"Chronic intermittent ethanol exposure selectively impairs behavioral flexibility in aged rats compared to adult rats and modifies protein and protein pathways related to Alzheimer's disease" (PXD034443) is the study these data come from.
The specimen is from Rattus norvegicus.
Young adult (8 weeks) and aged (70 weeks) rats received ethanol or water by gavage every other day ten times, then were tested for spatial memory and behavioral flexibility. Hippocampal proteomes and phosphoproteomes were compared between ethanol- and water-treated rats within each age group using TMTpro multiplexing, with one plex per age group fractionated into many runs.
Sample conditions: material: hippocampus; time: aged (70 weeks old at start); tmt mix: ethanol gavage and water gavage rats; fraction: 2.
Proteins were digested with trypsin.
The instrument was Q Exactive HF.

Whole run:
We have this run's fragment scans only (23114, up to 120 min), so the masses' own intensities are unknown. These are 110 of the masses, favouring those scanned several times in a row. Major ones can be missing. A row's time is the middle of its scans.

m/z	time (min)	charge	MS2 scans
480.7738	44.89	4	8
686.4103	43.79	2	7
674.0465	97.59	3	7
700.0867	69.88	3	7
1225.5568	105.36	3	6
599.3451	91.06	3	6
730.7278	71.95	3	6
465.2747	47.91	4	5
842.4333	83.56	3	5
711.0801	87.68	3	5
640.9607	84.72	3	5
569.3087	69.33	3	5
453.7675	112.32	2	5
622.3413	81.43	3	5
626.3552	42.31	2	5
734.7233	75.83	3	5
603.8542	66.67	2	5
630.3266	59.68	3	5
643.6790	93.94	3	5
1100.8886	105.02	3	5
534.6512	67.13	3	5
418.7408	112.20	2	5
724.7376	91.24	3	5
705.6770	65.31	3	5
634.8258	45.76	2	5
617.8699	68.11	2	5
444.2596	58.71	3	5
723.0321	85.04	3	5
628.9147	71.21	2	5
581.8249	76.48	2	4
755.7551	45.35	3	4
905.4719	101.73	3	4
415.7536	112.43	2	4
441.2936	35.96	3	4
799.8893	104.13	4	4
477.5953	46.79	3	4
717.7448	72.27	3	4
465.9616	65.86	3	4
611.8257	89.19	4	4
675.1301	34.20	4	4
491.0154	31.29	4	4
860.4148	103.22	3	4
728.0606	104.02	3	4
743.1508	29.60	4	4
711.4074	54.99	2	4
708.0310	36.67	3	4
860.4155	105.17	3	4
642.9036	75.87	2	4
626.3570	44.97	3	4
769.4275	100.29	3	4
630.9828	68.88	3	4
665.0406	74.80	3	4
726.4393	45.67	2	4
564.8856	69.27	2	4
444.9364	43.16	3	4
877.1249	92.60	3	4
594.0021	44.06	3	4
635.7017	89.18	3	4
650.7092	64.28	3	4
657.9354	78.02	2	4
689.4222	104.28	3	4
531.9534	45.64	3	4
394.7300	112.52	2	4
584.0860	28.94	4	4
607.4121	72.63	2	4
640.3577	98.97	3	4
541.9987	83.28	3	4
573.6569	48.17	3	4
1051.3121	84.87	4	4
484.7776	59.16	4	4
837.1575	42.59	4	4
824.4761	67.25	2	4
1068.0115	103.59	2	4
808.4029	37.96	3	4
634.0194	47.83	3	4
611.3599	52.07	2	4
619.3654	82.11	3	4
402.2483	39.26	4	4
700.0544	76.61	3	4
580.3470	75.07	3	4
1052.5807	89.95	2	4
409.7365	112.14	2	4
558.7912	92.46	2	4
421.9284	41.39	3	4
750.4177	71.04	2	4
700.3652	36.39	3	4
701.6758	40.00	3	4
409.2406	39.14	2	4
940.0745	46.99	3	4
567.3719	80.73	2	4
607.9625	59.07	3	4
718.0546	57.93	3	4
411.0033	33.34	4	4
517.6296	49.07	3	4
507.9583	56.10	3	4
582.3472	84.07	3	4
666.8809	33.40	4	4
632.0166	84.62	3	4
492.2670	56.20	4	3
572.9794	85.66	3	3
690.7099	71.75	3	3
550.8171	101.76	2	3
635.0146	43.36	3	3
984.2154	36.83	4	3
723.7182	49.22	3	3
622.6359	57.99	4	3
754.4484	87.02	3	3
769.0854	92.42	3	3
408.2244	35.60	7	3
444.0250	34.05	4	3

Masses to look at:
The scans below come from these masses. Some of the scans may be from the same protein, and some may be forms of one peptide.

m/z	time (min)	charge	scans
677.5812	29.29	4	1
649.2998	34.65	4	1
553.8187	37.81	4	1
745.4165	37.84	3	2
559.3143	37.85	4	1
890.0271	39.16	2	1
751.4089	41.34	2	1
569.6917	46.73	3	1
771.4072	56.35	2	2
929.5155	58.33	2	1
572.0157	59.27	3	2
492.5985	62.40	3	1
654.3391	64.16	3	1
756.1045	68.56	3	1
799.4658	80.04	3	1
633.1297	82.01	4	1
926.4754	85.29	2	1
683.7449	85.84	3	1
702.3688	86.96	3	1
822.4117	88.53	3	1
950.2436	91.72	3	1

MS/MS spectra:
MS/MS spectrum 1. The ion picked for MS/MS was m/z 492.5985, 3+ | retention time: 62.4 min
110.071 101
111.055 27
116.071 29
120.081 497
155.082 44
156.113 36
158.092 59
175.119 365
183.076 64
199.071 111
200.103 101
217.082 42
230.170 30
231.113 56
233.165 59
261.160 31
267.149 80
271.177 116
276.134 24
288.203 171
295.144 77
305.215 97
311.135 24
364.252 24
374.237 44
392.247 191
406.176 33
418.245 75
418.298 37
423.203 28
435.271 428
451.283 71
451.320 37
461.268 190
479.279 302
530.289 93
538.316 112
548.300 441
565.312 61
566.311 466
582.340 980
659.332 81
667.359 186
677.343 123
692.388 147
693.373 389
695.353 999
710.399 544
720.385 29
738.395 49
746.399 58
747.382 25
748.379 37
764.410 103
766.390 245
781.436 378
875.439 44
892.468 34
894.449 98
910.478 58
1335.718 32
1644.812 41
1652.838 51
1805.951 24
Fragment assignments:
- immonium F, 120.081
- y1-NH3, 158.092
- y1, 175.119
- internal SE-H2O, 199.071
- internal AQ, 200.103
- internal SE, 217.082
- internal FL-CO, 233.165
- internal FL, 261.160
- internal FF-CO, 267.149
- y2-NH3, 271.177
- internal QF, 276.134
- y2, 288.203
- internal FF, 295.144
- intact tag, 305.215
- a1, 364.252
- b1, 392.247
- y3-NH3, 418.245
- internal QFF, 423.203
- y3, 435.271
- a2, 451.283
- b2-H2O, 461.268
- b2, 479.279
- a3, 538.316
- b3-H2O, 548.300
- y4-NH3, 565.312
- b3, 566.311
- y4, 582.340
- a4, 667.359
- b4-H2O, 677.343
- y5-NH3, 693.373
- b4, 695.353
- y5, 710.399
- p^2, 738.395
- b5-H2O, 748.379
- y6-NH3, 764.410
- b5, 766.390
- y6, 781.436
- y7-H2O, 892.468
- b6, 894.449
- y7, 910.478
Sequence: [TMTpro]-SSSEAQFFLR (confidence 99%)
Source protein: Contactin-associated protein 1 (Cntnap1, P97846)

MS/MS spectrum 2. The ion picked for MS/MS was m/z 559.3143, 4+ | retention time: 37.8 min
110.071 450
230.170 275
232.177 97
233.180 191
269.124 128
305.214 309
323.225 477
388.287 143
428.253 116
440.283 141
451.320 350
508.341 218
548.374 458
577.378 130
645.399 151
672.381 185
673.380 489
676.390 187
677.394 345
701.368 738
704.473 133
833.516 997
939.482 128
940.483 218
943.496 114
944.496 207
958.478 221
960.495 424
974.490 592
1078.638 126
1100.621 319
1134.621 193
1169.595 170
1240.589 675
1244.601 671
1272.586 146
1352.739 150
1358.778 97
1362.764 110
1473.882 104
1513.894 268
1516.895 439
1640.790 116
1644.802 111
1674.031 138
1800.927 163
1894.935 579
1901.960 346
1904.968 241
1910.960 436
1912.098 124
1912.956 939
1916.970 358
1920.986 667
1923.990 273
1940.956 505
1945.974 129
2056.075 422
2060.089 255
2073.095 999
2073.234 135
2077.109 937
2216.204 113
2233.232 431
Fragment assignments:
- intact tag, 305.214
- y1, 451.320
- y2, 548.374
- b6^2, 701.368
- y3, 704.473
- y4, 833.516
- b4, 1100.621
- y6, 1134.621
Sequence: [TMTpro]-K[TMTpro]PEDWDERPK[TMTpro] with a sodium ion in place of a proton (+21.982 Da); the site is not settled (confidence 90%)
Source protein: Calnexin (Canx, P35565)

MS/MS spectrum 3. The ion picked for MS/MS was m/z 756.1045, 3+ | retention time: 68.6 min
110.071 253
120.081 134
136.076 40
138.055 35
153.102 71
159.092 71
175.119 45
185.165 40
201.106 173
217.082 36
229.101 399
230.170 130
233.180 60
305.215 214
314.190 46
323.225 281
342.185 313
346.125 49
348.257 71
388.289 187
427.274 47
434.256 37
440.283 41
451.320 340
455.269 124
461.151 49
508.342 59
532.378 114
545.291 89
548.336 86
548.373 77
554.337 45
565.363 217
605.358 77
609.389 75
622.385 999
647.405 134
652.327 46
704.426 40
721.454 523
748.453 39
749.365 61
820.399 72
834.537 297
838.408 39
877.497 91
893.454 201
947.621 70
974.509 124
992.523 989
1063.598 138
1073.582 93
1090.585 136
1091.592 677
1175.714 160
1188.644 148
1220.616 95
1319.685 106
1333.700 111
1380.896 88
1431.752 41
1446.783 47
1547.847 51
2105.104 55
Fragment assignments:
- internal PM-CO, 201.106
- internal DT, 217.082
- internal PM, 229.101
- intact tag, 305.215
- internal PMI, 342.185
- internal DTE, 346.125
- y1, 451.320
- internal PMIL, 455.269
- internal DTED, 461.151
- b2, 532.378
- y2-NH3, 548.336
- internal PMILV, 554.337
- y2, 565.363
- y3-NH3, 605.358
- y3, 622.385
- b3, 647.405
- y4-NH3, 704.426
- y4, 721.454
- b4, 748.453
- y5, 834.537
- b5, 877.497
- y6, 947.621
- b6-H2O, 974.509
- b6, 992.523
- a7, 1063.598
- b7-H2O, 1073.582
- b7, 1091.592
- y8, 1175.714
- b8, 1188.644
- b9, 1319.685
Sequence: VK[TMTpro]DTEDVPMILVGNK[TMTpro] (confidence 99%)
Source protein: Ras-related protein Rap-1A (Rap1a, P62836)

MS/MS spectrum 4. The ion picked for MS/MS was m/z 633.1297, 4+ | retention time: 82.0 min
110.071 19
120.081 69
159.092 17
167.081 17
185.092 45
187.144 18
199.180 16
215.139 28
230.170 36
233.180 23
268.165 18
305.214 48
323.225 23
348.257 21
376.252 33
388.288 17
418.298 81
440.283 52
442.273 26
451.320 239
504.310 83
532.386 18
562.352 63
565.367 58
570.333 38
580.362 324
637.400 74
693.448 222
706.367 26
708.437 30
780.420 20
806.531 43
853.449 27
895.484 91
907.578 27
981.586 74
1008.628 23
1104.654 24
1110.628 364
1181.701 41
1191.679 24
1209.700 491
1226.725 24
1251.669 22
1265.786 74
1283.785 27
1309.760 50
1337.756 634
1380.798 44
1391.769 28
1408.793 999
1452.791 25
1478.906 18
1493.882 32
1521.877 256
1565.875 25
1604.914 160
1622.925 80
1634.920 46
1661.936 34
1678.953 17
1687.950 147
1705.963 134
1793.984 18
Fragment assignments:
- internal IT-CO, 187.144
- internal IT, 215.139
- intact tag, 305.214
- y1, 451.320
- y2-H2O, 562.352
- y2, 580.362
- y3, 693.448
- y4, 806.531
- y5, 907.578
- b3, 981.586
- y6, 1008.628
- b4, 1110.628
- a5, 1181.701
- b5-H2O, 1191.679
- b5, 1209.700
- a6, 1309.760
- b6, 1337.756
- a7, 1380.798
- b7-NH3, 1391.769
- b7, 1408.793
- a8, 1493.882
- b8, 1521.877
- b9-H2O, 1604.914
- b9, 1622.925
- b10-H2O, 1705.963
Sequence: [TMTpro]-K[TMTpro]EDEVQAITTLIEK[TMTpro] (confidence 99%)
Source protein: Coiled-coil domain-containing protein 43 (Ccdc43, Q5BK07)

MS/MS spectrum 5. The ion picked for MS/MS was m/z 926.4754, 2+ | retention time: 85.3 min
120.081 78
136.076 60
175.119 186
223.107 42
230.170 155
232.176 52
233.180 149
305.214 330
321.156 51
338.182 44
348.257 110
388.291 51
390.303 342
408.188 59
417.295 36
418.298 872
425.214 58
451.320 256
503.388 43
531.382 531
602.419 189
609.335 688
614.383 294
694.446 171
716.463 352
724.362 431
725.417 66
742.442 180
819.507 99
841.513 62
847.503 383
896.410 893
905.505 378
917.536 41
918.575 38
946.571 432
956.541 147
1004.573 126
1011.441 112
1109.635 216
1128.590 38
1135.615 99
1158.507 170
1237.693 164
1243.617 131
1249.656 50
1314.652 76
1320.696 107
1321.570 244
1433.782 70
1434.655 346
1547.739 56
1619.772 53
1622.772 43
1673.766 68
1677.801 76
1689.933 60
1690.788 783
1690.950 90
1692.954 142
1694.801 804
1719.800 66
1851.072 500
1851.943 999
Fragment assignments:
- immonium F, 120.081
- immonium Y, 136.076
- y1, 175.119
- intact tag, 305.214
- y2-NH3, 321.156
- y2, 338.182
- a1, 390.303
- y3-NH3, 408.188
- b1, 418.298
- y3, 425.214
- a2, 503.388
- b2, 531.382
- y5, 609.335
- b3, 694.446
- y6, 724.362
- b4, 841.513
- y8, 896.410
- b5, 956.541
- y9, 1011.441
- b7, 1128.590
- y10, 1158.507
- b8, 1243.617
- b9, 1314.652
- y11, 1321.570
- y12, 1434.655
- p, 1851.943
Sequence: [TMTpro]-ILYFDGDDAISYR (confidence 99%)
Source protein: Contactin-associated protein 1 (Cntnap1, P97846)

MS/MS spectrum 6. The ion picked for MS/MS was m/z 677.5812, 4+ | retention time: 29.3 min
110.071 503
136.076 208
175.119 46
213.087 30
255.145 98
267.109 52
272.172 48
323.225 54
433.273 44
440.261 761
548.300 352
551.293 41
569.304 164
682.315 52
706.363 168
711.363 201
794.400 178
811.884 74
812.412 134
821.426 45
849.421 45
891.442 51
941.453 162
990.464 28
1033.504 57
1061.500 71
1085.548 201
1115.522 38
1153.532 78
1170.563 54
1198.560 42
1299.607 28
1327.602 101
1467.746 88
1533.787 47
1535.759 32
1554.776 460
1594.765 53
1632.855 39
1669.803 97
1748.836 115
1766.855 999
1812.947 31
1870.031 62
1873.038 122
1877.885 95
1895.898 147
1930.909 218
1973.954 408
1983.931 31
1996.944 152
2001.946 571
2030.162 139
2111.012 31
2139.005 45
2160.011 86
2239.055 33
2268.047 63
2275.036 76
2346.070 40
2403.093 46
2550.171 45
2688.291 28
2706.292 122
Fragment assignments:
- immonium H, 110.071
- immonium Y, 136.076
- y1, 175.119
- internal PD, 213.087
- y2-NH3, 255.145
- internal HE, 267.109
- y2, 272.172
- b2, 433.273
- y4, 440.261
- b3, 548.300
- y5-H2O, 551.293
- y5, 569.304
- internal PDSPRE, 682.315
- y6, 706.363
- b4, 711.363
- b5-H2O, 794.400
- b12^2, 811.884
- b5, 812.412
- y9, 891.442
- b6, 941.453
- y19-NH3^2, 990.464
- b18-NH3^2, 1061.500
- y11, 1085.548
- b8, 1153.532
- y14, 1467.746
- y15, 1554.776
- y16, 1669.803
- y17-H2O, 1748.836
- y17, 1766.855
- y18-H2O, 1877.885
- y18, 1895.898
- b16, 1930.909
- a17, 1973.954
- b17-H2O, 1983.931
- y19, 1996.944
- b17, 2001.946
- a18, 2111.012
- b18, 2139.005
- y20, 2160.011
- b19, 2268.047
- y21, 2275.036
- y22, 2346.070
Sequence: [TMTpro]-GADYTEPDSPREPPGGAHEPAPR (confidence 99%)
Source protein: Voltage-dependent P/Q-type calcium channel subunit alpha (Cacna1a, A0A0G2JXK1)

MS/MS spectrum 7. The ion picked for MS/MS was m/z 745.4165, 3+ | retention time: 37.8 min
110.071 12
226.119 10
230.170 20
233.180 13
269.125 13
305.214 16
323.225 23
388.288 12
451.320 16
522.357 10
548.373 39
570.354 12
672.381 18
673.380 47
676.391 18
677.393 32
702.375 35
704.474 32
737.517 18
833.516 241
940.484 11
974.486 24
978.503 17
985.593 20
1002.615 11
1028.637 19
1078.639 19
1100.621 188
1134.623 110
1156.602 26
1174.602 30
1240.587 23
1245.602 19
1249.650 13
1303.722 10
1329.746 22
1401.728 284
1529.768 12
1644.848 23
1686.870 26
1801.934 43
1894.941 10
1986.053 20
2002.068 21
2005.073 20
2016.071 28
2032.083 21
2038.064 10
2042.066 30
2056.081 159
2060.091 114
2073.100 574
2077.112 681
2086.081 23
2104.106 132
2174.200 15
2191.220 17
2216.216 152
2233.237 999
The same neutral mass as scan 2, at another charge and at about the same time. The peaks in common include that scan's b4, y1, y2, y3, y4 and y6.
Fragment assignments:
- intact tag, 305.214
- y1, 451.320
- y2, 548.373
- y3, 704.474
- b1, 737.517
- y4, 833.516
- b3, 985.593
- b4, 1100.621
- y6, 1134.623
- y7, 1249.650
- b6, 1401.728
- b8, 1686.870
Sequence: [TMTpro]-K[TMTpro]PEDWDERPK[TMTpro] with a sodium ion in place of a proton (+21.982 Da); the site is not settled (confidence 90%)
Source protein: Calnexin (Canx, P35565)

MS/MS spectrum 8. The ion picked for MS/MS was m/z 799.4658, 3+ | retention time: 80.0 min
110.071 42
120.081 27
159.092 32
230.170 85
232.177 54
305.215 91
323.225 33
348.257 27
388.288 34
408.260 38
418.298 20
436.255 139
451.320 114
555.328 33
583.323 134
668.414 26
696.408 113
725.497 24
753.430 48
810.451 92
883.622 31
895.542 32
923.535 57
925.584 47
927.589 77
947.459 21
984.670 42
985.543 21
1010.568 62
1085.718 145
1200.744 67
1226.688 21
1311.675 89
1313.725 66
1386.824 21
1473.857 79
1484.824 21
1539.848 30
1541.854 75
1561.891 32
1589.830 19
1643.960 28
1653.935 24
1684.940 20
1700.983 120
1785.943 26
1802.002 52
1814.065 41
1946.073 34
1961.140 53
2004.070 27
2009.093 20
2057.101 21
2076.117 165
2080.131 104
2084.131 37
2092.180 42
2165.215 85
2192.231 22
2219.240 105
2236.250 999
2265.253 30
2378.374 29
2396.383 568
Fragment assignments:
- immonium F, 120.081
- immonium W, 159.092
- intact tag, 305.215
- a1, 408.260
- b1, 436.255
- y1, 451.320
- a2, 555.328
- b2, 583.323
- a3, 668.414
- b3, 696.408
- b4, 753.430
- b5, 810.451
- y2, 883.622
- a6, 895.542
- b6, 923.535
- y3, 984.670
- b7, 1010.568
- y4, 1085.718
- y5, 1200.744
- b9, 1311.675
- y6, 1386.824
- y7, 1473.857
- y9, 1643.960
- y10, 1700.983
- y11, 1814.065
- b12, 1946.073
- y12, 1961.140
- p, 2396.383
Sequence: [TMTpro]-MFIGGLSWDTTK[TMTpro]K[TMTpro] (confidence 99%)
Source protein: Heterogeneous nuclear ribonucleoprotein D0 (Hnrnpd, Q9JJ54)

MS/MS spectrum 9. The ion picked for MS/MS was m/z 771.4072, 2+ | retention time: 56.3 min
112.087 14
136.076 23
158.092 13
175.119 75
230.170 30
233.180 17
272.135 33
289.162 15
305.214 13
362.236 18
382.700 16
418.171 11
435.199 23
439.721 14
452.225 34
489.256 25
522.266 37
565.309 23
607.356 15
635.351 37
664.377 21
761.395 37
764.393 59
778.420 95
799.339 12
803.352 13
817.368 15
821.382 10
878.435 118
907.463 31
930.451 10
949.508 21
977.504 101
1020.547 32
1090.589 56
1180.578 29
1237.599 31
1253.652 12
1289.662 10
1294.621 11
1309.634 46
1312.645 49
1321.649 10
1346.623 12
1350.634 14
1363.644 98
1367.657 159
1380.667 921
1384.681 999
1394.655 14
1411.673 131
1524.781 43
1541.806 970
Fragment assignments:
- immonium R-NH3, 112.087
- immonium Y, 136.076
- y1-NH3, 158.092
- y1, 175.119
- y2-NH3, 272.135
- y2, 289.162
- intact tag, 305.214
- b1, 362.236
- y3-NH3, 435.199
- y3, 452.225
- b2, 522.266
- y4, 565.309
- a3, 607.356
- b3, 635.351
- y5, 664.377
- y6-NH3, 761.395
- b4, 764.393
- y6, 778.420
- b5, 878.435
- y7, 907.463
- a6, 949.508
- b6, 977.504
- y8, 1020.547
- b7, 1090.589
- y9, 1180.578
- b8, 1253.652
- p, 1541.806
Sequence: [TMTpro]-GC[Carbamidomethyl]IENVIYNR (confidence 99%)
Source protein: Contactin-associated protein 1 (Cntnap1, P97846)

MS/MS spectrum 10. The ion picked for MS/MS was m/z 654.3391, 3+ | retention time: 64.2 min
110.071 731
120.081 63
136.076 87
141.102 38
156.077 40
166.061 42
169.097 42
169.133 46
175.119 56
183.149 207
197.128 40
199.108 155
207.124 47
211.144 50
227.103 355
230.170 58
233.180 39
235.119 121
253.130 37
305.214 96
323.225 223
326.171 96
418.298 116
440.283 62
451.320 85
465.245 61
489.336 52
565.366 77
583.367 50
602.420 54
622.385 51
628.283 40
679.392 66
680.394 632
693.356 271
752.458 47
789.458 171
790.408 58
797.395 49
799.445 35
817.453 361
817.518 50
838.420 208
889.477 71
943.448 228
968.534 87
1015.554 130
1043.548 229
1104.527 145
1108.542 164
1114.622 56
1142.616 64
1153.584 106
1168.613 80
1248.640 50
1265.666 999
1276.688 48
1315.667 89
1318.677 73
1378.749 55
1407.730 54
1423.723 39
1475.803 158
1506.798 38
Fragment assignments:
- immonium H, 110.071
- immonium F, 120.081
- y1, 156.077
- y2-H2O, 235.119
- y2, 253.130
- intact tag, 305.214
- internal LDP, 326.171
- b1, 465.245
- y6, 628.283
- b3, 693.356
- b4, 790.408
- y8, 838.420
- b5, 889.477
Sequence: [TMTpro]-C[Carbamidomethyl]LDPVPHPINFGGPH (confidence 85%); else something unlisted (confidence 15%)
Source protein: Contactin-associated protein 1 (Cntnap1, P97846)

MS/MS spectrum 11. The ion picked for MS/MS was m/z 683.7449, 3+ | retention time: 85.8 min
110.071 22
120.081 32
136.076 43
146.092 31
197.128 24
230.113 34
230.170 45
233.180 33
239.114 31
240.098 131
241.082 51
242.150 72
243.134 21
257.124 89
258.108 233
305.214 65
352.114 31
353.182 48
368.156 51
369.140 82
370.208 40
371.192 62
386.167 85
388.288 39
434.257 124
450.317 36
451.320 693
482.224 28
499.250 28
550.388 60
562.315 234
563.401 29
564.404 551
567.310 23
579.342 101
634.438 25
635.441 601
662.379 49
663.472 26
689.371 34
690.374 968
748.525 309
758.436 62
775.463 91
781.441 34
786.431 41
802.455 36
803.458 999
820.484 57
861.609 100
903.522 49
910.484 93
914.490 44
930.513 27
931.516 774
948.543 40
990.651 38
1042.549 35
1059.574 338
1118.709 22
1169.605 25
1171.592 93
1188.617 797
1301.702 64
Fragment assignments:
- internal QE-CO, 230.113
- internal QE-H2O, 240.098
- internal QL, 242.150
- internal EL, 243.134
- internal QQ, 257.124
- internal QE, 258.108
- intact tag, 305.214
- internal QEL-H2O, 353.182
- internal QQE-H2O, 368.156
- internal QQL, 370.208
- internal QEL, 371.192
- internal QQE, 386.167
- b1, 434.257
- y1, 451.320
- internal LQQE, 499.250
- b2, 562.315
- y2, 564.404
- y3, 635.441
- a3, 662.379
- b3, 690.374
- y4, 748.525
- a4, 775.463
- b4-NH3, 786.431
- b4, 803.458
- y5, 861.609
- a5, 903.522
- b5-NH3, 914.490
- b5, 931.516
- y6, 990.651
- b6-NH3, 1042.549
- b6, 1059.574
- y7, 1118.709
- b7-NH3, 1171.592
- b7, 1188.617
- b8, 1301.702
Sequence: [TMTpro]-EQQLQQELLALK[TMTpro] (confidence 99%)
Source protein: Histone deacetylase 4 (Hdac4, Q99P99)

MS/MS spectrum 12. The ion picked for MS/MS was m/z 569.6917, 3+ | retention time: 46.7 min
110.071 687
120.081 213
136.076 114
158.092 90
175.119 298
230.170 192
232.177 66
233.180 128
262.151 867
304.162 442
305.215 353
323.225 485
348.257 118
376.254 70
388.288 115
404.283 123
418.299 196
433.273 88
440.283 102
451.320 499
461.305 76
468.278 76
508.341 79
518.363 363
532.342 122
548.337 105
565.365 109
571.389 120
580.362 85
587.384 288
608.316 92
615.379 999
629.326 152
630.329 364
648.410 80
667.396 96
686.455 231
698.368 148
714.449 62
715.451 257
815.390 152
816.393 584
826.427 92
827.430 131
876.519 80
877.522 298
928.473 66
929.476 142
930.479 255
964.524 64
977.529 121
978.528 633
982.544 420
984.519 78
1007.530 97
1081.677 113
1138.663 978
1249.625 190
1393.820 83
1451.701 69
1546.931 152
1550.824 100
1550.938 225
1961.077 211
Fragment assignments: no assignments
Sequence: unidentified

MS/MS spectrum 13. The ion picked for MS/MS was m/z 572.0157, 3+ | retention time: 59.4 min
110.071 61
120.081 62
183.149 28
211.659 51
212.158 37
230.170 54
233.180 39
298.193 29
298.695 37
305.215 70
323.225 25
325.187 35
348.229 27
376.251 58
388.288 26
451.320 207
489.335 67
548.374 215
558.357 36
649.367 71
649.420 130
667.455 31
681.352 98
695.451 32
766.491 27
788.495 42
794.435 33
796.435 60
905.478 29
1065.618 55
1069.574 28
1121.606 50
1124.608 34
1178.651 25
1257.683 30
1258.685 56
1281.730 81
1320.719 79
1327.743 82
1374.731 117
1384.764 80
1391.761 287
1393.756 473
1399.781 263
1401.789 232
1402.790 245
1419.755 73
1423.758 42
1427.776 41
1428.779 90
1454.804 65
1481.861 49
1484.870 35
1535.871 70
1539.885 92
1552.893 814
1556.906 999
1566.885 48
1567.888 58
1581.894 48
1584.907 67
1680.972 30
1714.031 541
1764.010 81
Fragment assignments:
- immonium F, 120.081
- intact tag, 305.215
- b1, 376.251
- y1, 451.320
- b2, 489.335
- b3, 649.367
- y3, 649.420
- y4-NH3, 788.495
- b4, 796.435
- b6, 1065.618
- p, 1714.031
Sequence: [TMTpro]-AIC[Carbamidomethyl]FLRPTK[TMTpro] (confidence 90%)
Source protein: Vacuolar protein sorting-associated protein 45 (Vps45, O08700)

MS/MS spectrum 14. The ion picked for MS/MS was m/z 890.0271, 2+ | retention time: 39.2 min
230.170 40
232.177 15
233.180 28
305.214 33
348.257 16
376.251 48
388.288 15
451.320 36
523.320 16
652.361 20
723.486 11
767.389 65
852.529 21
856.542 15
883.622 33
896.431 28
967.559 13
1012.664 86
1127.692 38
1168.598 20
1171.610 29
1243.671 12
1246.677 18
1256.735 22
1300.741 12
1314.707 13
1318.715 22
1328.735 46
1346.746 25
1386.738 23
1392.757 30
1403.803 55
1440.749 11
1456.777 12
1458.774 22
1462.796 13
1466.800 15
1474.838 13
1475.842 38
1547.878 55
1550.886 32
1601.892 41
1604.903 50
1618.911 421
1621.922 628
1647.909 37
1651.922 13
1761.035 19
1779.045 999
Fragment assignments:
- intact tag, 305.214
- a1, 348.257
- b1, 376.251
- y1, 451.320
- b2, 523.320
- b3, 652.361
- b4, 767.389
- y2, 883.622
- b5, 896.431
- y3, 1012.664
- y4, 1127.692
- y5, 1256.735
- a6, 1300.741
- b6, 1328.735
- y6, 1403.803
- p, 1779.045
Sequence: [TMTpro]-AFEDEK[TMTpro]K[TMTpro] (confidence 99%)
Source protein: Proliferation-associated protein 2G4 (Pa2g4, Q6AYD3)

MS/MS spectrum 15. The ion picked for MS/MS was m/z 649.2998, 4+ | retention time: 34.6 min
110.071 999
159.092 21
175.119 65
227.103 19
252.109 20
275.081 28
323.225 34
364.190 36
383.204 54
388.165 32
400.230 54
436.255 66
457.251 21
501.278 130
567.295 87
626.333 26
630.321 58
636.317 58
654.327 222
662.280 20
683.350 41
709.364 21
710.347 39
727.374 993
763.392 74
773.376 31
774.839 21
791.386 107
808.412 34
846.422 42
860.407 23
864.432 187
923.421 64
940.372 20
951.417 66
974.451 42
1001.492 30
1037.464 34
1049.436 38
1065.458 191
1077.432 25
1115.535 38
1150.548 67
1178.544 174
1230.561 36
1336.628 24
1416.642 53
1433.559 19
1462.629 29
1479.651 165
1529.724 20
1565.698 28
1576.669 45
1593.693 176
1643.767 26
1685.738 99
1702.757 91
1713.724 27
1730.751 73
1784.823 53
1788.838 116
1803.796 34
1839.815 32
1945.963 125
Fragment assignments:
- immonium H, 110.071
- immonium W, 159.092
- y1, 175.119
- internal PE, 227.103
- internal NH, 252.109
- internal C[Carbamidomethyl]N, 275.081
- y6^2, 364.190
- y3-NH3, 383.204
- internal C[Carbamidomethyl]NL, 388.165
- y3, 400.230
- b1, 436.255
- y4, 501.278
- b2, 567.295
- a3, 626.333
- y5, 630.321
- b3-H2O, 636.317
- b3, 654.327
- y6-H2O, 709.364
- y6-NH3, 710.347
- y6, 727.374
- a4, 763.392
- b4-H2O, 773.376
- b4, 791.386
- y7-H2O, 846.422
- y7, 864.432
- a5, 923.421
- b5, 951.417
- y8, 1001.492
- a6, 1037.464
- b6, 1065.458
- y9, 1115.535
- a7, 1150.548
- b7, 1178.544
- y10, 1230.561
- y11, 1416.642
- b9-NH3, 1462.629
- b9, 1479.651
- y12, 1529.724
- a10, 1565.698
- b10-NH3, 1576.669
- b10, 1593.693
- y13, 1643.767
- a11, 1702.757
- b11-NH3, 1713.724
- b11, 1730.751
- y14, 1803.796
Sequence: [TMTpro]-MMSHC[Carbamidomethyl]NLWDNHHPETPQR (confidence 99%)
Source protein: Protein deacetylase HDAC6 (Hdac6, A0A1L5YJQ7)

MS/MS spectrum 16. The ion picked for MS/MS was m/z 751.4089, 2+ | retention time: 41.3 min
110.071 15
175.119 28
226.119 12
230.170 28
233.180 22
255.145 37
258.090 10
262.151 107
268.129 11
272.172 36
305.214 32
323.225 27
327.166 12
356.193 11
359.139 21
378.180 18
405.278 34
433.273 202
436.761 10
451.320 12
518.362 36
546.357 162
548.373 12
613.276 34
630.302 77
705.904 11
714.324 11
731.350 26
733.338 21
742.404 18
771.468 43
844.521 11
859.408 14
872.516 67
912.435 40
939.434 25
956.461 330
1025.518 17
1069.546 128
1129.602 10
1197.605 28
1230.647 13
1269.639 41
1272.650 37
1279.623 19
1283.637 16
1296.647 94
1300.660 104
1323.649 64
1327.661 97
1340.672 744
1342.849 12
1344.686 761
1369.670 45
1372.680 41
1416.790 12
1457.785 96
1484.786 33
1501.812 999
Fragment assignments:
- y1, 175.119
- y2-NH3, 255.145
- y2, 272.172
- intact tag, 305.214
- internal PQT, 327.166
- y3-NH3, 356.193
- internal TPC[Carbamidomethyl], 359.139
- a1, 405.278
- b1, 433.273
- a2, 518.362
- b2, 546.357
- y5-NH3, 613.276
- y5, 630.302
- y6-NH3, 714.324
- y6, 731.350
- p-H2O^2, 742.404
- b4, 771.468
- a5, 844.521
- y7, 859.408
- b5, 872.516
- y8-NH3, 939.434
- y8, 956.461
- y9, 1069.546
- b7, 1129.602
- b8, 1230.647
- p, 1501.812
Sequence: [TMTpro]-QLPQTPC[Carbamidomethyl]TPR (confidence 99%)
Source protein: Voltage-dependent P/Q-type calcium channel subunit alpha (Cacna1a, A0A0G2JXK1)

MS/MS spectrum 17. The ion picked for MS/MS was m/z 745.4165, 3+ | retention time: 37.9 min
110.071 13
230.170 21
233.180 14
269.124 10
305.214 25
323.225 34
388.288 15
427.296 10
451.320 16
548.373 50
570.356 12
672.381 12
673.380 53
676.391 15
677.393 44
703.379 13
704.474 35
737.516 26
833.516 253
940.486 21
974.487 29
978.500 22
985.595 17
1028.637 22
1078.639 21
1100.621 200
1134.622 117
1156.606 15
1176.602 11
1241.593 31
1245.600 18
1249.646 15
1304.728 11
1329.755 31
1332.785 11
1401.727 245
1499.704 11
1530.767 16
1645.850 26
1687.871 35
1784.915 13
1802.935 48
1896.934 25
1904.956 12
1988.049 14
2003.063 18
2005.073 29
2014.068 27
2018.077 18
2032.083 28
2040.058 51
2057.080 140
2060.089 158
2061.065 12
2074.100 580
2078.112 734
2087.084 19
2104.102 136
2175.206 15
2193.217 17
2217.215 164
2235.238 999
The same precursor as scan 7 and at about the same time. Recurring here: scan 7's b4, b6, y1, y2, y3, y4, y6 and y7.
Fragment assignments:
- intact tag, 305.214
- y1, 451.320
- y2, 548.373
- y3, 704.474
- b1, 737.516
- y4, 833.516
- b3, 985.595
- b4, 1100.621
- y6, 1134.622
- y7, 1249.646
- b6, 1401.727
- b7, 1530.767
Sequence: [TMTpro]-K[TMTpro]PEDWDERPK[TMTpro] with a sodium ion in place of a proton (+21.982 Da) (unlocalised) (confidence 90%)
Source protein: Calnexin (Canx, P35565)

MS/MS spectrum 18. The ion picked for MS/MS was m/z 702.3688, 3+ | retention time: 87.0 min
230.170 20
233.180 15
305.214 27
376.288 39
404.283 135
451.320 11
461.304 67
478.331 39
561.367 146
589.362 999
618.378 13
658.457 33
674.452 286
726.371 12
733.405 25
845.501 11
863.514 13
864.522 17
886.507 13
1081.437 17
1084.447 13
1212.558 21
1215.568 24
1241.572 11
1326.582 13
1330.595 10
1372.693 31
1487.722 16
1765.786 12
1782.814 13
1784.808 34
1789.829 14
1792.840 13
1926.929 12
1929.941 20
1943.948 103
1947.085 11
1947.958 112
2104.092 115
Fragment assignments:
- intact tag, 305.214
- a1, 376.288
- b1, 404.283
- y1, 451.320
- b3, 618.378
- b4, 733.405
- y5, 864.522
- b8, 1241.572
- y9, 1372.693
- y10, 1487.722
Sequence: [TMTpro]-VVDDWANDGWGLK[TMTpro], carrying a sodium ion in place of a proton (+21.982 Da) at an undetermined site (confidence 40%); else something unlisted (confidence 60%)
Source protein: Calnexin (Canx, P35565), if the peptide is right

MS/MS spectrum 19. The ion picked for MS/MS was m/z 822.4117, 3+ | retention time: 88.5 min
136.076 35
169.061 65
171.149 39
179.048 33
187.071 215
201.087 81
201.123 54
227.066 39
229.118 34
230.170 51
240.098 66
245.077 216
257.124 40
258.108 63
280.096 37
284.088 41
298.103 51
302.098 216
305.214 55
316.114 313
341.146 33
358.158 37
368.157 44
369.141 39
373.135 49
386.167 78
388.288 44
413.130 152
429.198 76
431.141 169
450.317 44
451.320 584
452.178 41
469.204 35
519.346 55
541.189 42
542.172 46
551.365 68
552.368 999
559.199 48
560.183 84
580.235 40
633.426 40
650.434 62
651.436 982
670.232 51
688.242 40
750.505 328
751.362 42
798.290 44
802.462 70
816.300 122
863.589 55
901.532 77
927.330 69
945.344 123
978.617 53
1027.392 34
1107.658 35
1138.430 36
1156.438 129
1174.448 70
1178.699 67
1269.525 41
Fragment assignments:
- b2-H2O, 169.061
- b2, 187.071
- internal AE, 201.087
- internal VT, 201.123
- internal ED-H2O, 227.066
- internal DL, 229.118
- internal EQ-H2O, 240.098
- internal ED, 245.077
- internal QQ, 257.124
- internal EQ, 258.108
- internal GED-H2O, 284.088
- b3-H2O, 298.103
- internal GED, 302.098
- intact tag, 305.214
- b3, 316.114
- internal EDL, 358.158
- internal EQQ-H2O, 368.157
- internal DEQ, 373.135
- internal EQQ, 386.167
- b4-H2O, 413.130
- internal IAED, 429.198
- b4, 431.141
- y1, 451.320
- b5-H2O, 542.172
- y2, 552.368
- b5, 560.183
- y3-H2O, 633.426
- y3, 651.436
- b6-H2O, 670.232
- b6, 688.242
- y4, 750.505
- b7-H2O, 798.290
- b7, 816.300
- y5, 863.589
- b8-H2O, 927.330
- b8, 945.344
- y6, 978.617
- y7, 1107.658
- b10-H2O, 1156.438
- b10, 1174.448
- y8, 1178.699
- b11-H2O, 1269.525
Sequence: [Acetyl]-SGEDEQQEQTIAEDLVVTK[TMTpro] (confidence 99%)
Source protein: Proliferation-associated protein 2G4 (Pa2g4, Q6AYD3)

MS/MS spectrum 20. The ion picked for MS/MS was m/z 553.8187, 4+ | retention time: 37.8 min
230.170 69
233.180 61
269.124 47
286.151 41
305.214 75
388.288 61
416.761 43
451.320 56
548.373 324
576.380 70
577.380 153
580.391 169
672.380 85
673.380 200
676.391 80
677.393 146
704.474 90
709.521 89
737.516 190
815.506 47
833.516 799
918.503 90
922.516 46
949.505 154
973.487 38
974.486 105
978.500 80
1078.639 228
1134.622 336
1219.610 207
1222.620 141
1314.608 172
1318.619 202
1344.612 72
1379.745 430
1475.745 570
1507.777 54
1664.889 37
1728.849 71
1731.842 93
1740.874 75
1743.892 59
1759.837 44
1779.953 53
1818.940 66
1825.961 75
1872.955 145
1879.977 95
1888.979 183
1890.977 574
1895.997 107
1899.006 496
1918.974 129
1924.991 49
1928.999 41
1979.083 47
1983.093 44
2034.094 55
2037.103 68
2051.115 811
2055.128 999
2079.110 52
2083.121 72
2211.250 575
Against scan 7, this peptide measures about 21.98 Da lighter. The peaks in common include scan 7's b1, y1, y2, y3, y4 and y6. Moved by the same mass: that scan's b4 to 1078.639, b6 to 1379.745, b8 to 1664.889.
Fragment assignments:
- intact tag, 305.214
- y1, 451.320
- y2, 548.373
- y3, 704.474
- a1, 709.521
- b1, 737.516
- y4-H2O, 815.506
- y4, 833.516
- b4, 1078.639
- y6, 1134.622
- b6, 1379.745
- y9, 1475.745
- b8, 1664.889
Sequence: [TMTpro]-K[TMTpro]PEDWDERPK[TMTpro] (confidence 99%)
Source protein: Calnexin (Canx, P35565)

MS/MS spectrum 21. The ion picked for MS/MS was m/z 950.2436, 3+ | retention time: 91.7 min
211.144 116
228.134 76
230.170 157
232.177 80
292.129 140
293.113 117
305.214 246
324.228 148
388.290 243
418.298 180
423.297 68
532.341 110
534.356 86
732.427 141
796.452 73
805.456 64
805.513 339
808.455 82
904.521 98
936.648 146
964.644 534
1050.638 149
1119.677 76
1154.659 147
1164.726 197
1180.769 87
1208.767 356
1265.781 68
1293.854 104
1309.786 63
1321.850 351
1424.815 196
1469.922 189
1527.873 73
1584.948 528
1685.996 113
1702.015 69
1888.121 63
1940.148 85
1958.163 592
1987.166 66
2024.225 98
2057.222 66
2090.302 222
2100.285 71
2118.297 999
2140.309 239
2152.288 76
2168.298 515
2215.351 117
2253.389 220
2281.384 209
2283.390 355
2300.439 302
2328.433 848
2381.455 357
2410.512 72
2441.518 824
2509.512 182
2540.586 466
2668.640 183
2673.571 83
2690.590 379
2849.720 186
Fragment assignments:
- y2-H2O, 292.129
- y2-NH3, 293.113
- intact tag, 305.214
- b1, 418.298
- b2, 532.341
- y6, 732.427
- a3, 936.648
- b3, 964.644
- b10-NH3^2, 1050.638
- y7, 1164.726
- a5, 1180.769
- b5, 1208.767
- y8, 1265.781
- a6, 1293.854
- b6, 1321.850
- y10, 1527.873
- b10-NH3, 2100.285
Sequence: [TMTpro]-LNK[TMTpro]PFLFDTK[TMTpro]PLIVQY (confidence 99%)
Source protein: Calnexin (Canx, P35565)

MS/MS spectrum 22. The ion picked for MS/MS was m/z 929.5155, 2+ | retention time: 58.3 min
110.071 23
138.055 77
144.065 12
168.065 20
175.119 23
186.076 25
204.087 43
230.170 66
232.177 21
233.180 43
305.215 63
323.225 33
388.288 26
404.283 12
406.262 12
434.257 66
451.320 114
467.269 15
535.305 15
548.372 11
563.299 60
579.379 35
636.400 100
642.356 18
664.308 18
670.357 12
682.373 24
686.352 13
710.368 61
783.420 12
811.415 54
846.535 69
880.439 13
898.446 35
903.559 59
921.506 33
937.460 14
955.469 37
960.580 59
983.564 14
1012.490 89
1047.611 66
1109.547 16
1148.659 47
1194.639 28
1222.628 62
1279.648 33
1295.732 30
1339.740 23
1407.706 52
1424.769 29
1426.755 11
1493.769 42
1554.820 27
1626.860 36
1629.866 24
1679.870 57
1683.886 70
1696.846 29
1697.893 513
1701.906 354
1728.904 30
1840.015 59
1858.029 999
Fragment assignments:
- intact tag, 305.215
- a1, 406.262
- b1, 434.257
- y1, 451.320
- a2, 535.305
- b2, 563.299
- y2, 579.379
- y3, 636.400
- a3, 682.373
- b3, 710.368
- a4, 783.420
- b4, 811.415
- y5, 846.535
- b5-H2O, 880.439
- b5, 898.446
- y6, 903.559
- b6-H2O, 937.460
- b6, 955.469
- y7, 960.580
- b7, 1012.490
- y8, 1047.611
- b8, 1109.547
- y9, 1148.659
- a9, 1194.639
- b9, 1222.628
- b10, 1279.648
- y10, 1295.732
- b11, 1407.706
- y11, 1424.769
- p, 1858.029
Sequence: [TMTpro]-EEFTSGGPLGQK[TMTpro] (confidence 99%)
Source protein: Platelet-activating factor acetylhydrolase IB subunit alpha (Pafah1b1, P63004)

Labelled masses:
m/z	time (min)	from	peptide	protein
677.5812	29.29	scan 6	[TMTpro]-GADYTEPDSPREPPGGAHEPAPR	Cacna1a
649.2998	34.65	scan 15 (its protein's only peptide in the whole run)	[TMTpro]-MMSHC[Carbamidomethyl]NLWDNHHPETPQR	Hdac6 (rests on one peptide)
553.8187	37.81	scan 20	[TMTpro]-K[TMTpro]PEDWDERPK[TMTpro]	Canx
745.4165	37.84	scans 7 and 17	[TMTpro]-K[TMTpro]PEDWDERPK[TMTpro] with a sodium ion in place of a proton (+21.982 Da) (unlocalised)	Canx
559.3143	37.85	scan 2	[TMTpro]-K[TMTpro]PEDWDERPK[TMTpro], carrying a sodium ion in place of a proton (+21.982 Da) at an undetermined site	Canx
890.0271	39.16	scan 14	[TMTpro]-AFEDEK[TMTpro]K[TMTpro]	Pa2g4
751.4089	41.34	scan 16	[TMTpro]-QLPQTPC[Carbamidomethyl]TPR	Cacna1a
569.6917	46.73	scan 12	unassigned	-
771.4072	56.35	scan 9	[TMTpro]-GC[Carbamidomethyl]IENVIYNR	Cntnap1
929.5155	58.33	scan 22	[TMTpro]-EEFTSGGPLGQK[TMTpro]	Pafah1b1
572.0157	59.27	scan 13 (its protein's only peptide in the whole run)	[TMTpro]-AIC[Carbamidomethyl]FLRPTK[TMTpro]	Vps45 (rests on one peptide)
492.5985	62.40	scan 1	[TMTpro]-SSSEAQFFLR	Cntnap1
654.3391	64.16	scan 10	[TMTpro]-C[Carbamidomethyl]LDPVPHPINFGGPH	Cntnap1
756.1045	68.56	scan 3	VK[TMTpro]DTEDVPMILVGNK[TMTpro]	Rap1a
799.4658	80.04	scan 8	[TMTpro]-MFIGGLSWDTTK[TMTpro]K[TMTpro]	Hnrnpd
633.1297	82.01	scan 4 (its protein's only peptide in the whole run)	[TMTpro]-K[TMTpro]EDEVQAITTLIEK[TMTpro]	Ccdc43 (rests on one peptide)
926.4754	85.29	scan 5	[TMTpro]-ILYFDGDDAISYR	Cntnap1
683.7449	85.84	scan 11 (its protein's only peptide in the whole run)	[TMTpro]-EQQLQQELLALK[TMTpro]	Hdac4 (rests on one peptide)
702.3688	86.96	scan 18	[TMTpro]-VVDDWANDGWGLK[TMTpro] plus a sodium ion in place of a proton (+21.982 Da), site not determined (only a guess)	Canx, if the peptide is right
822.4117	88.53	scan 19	[Acetyl]-SGEDEQQEQTIAEDLVVTK[TMTpro]	Pa2g4
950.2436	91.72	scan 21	[TMTpro]-LNK[TMTpro]PFLFDTK[TMTpro]PLIVQY	Canx

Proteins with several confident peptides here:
- Scans 1, 5, 9 and 10: 4 peptides of Contactin-associated protein 1 (Cntnap1, P97846). These scans cover residues 175-187, 323-332, 356-370 and 766-775 of its 1381 residues.
- Scans 2, 7, 17, 20 and 21: 2 peptides of Calnexin (Canx, P35565). These scans cover residues 136-151 and 284-293 of its 591 residues. Scan 18 may belong here too.
- Scans 6 and 16: 2 peptides of Voltage-dependent P/Q-type calcium channel subunit alpha (Cacna1a, A0A0G2JXK1). These scans cover residues 2327-2336 and 2385-2407 of its 2458 residues.
- Scans 14 and 19: 2 peptides of Proliferation-associated protein 2G4 (Pa2g4, Q6AYD3). These scans cover residues 2-20 and 282-288 of its 394 residues.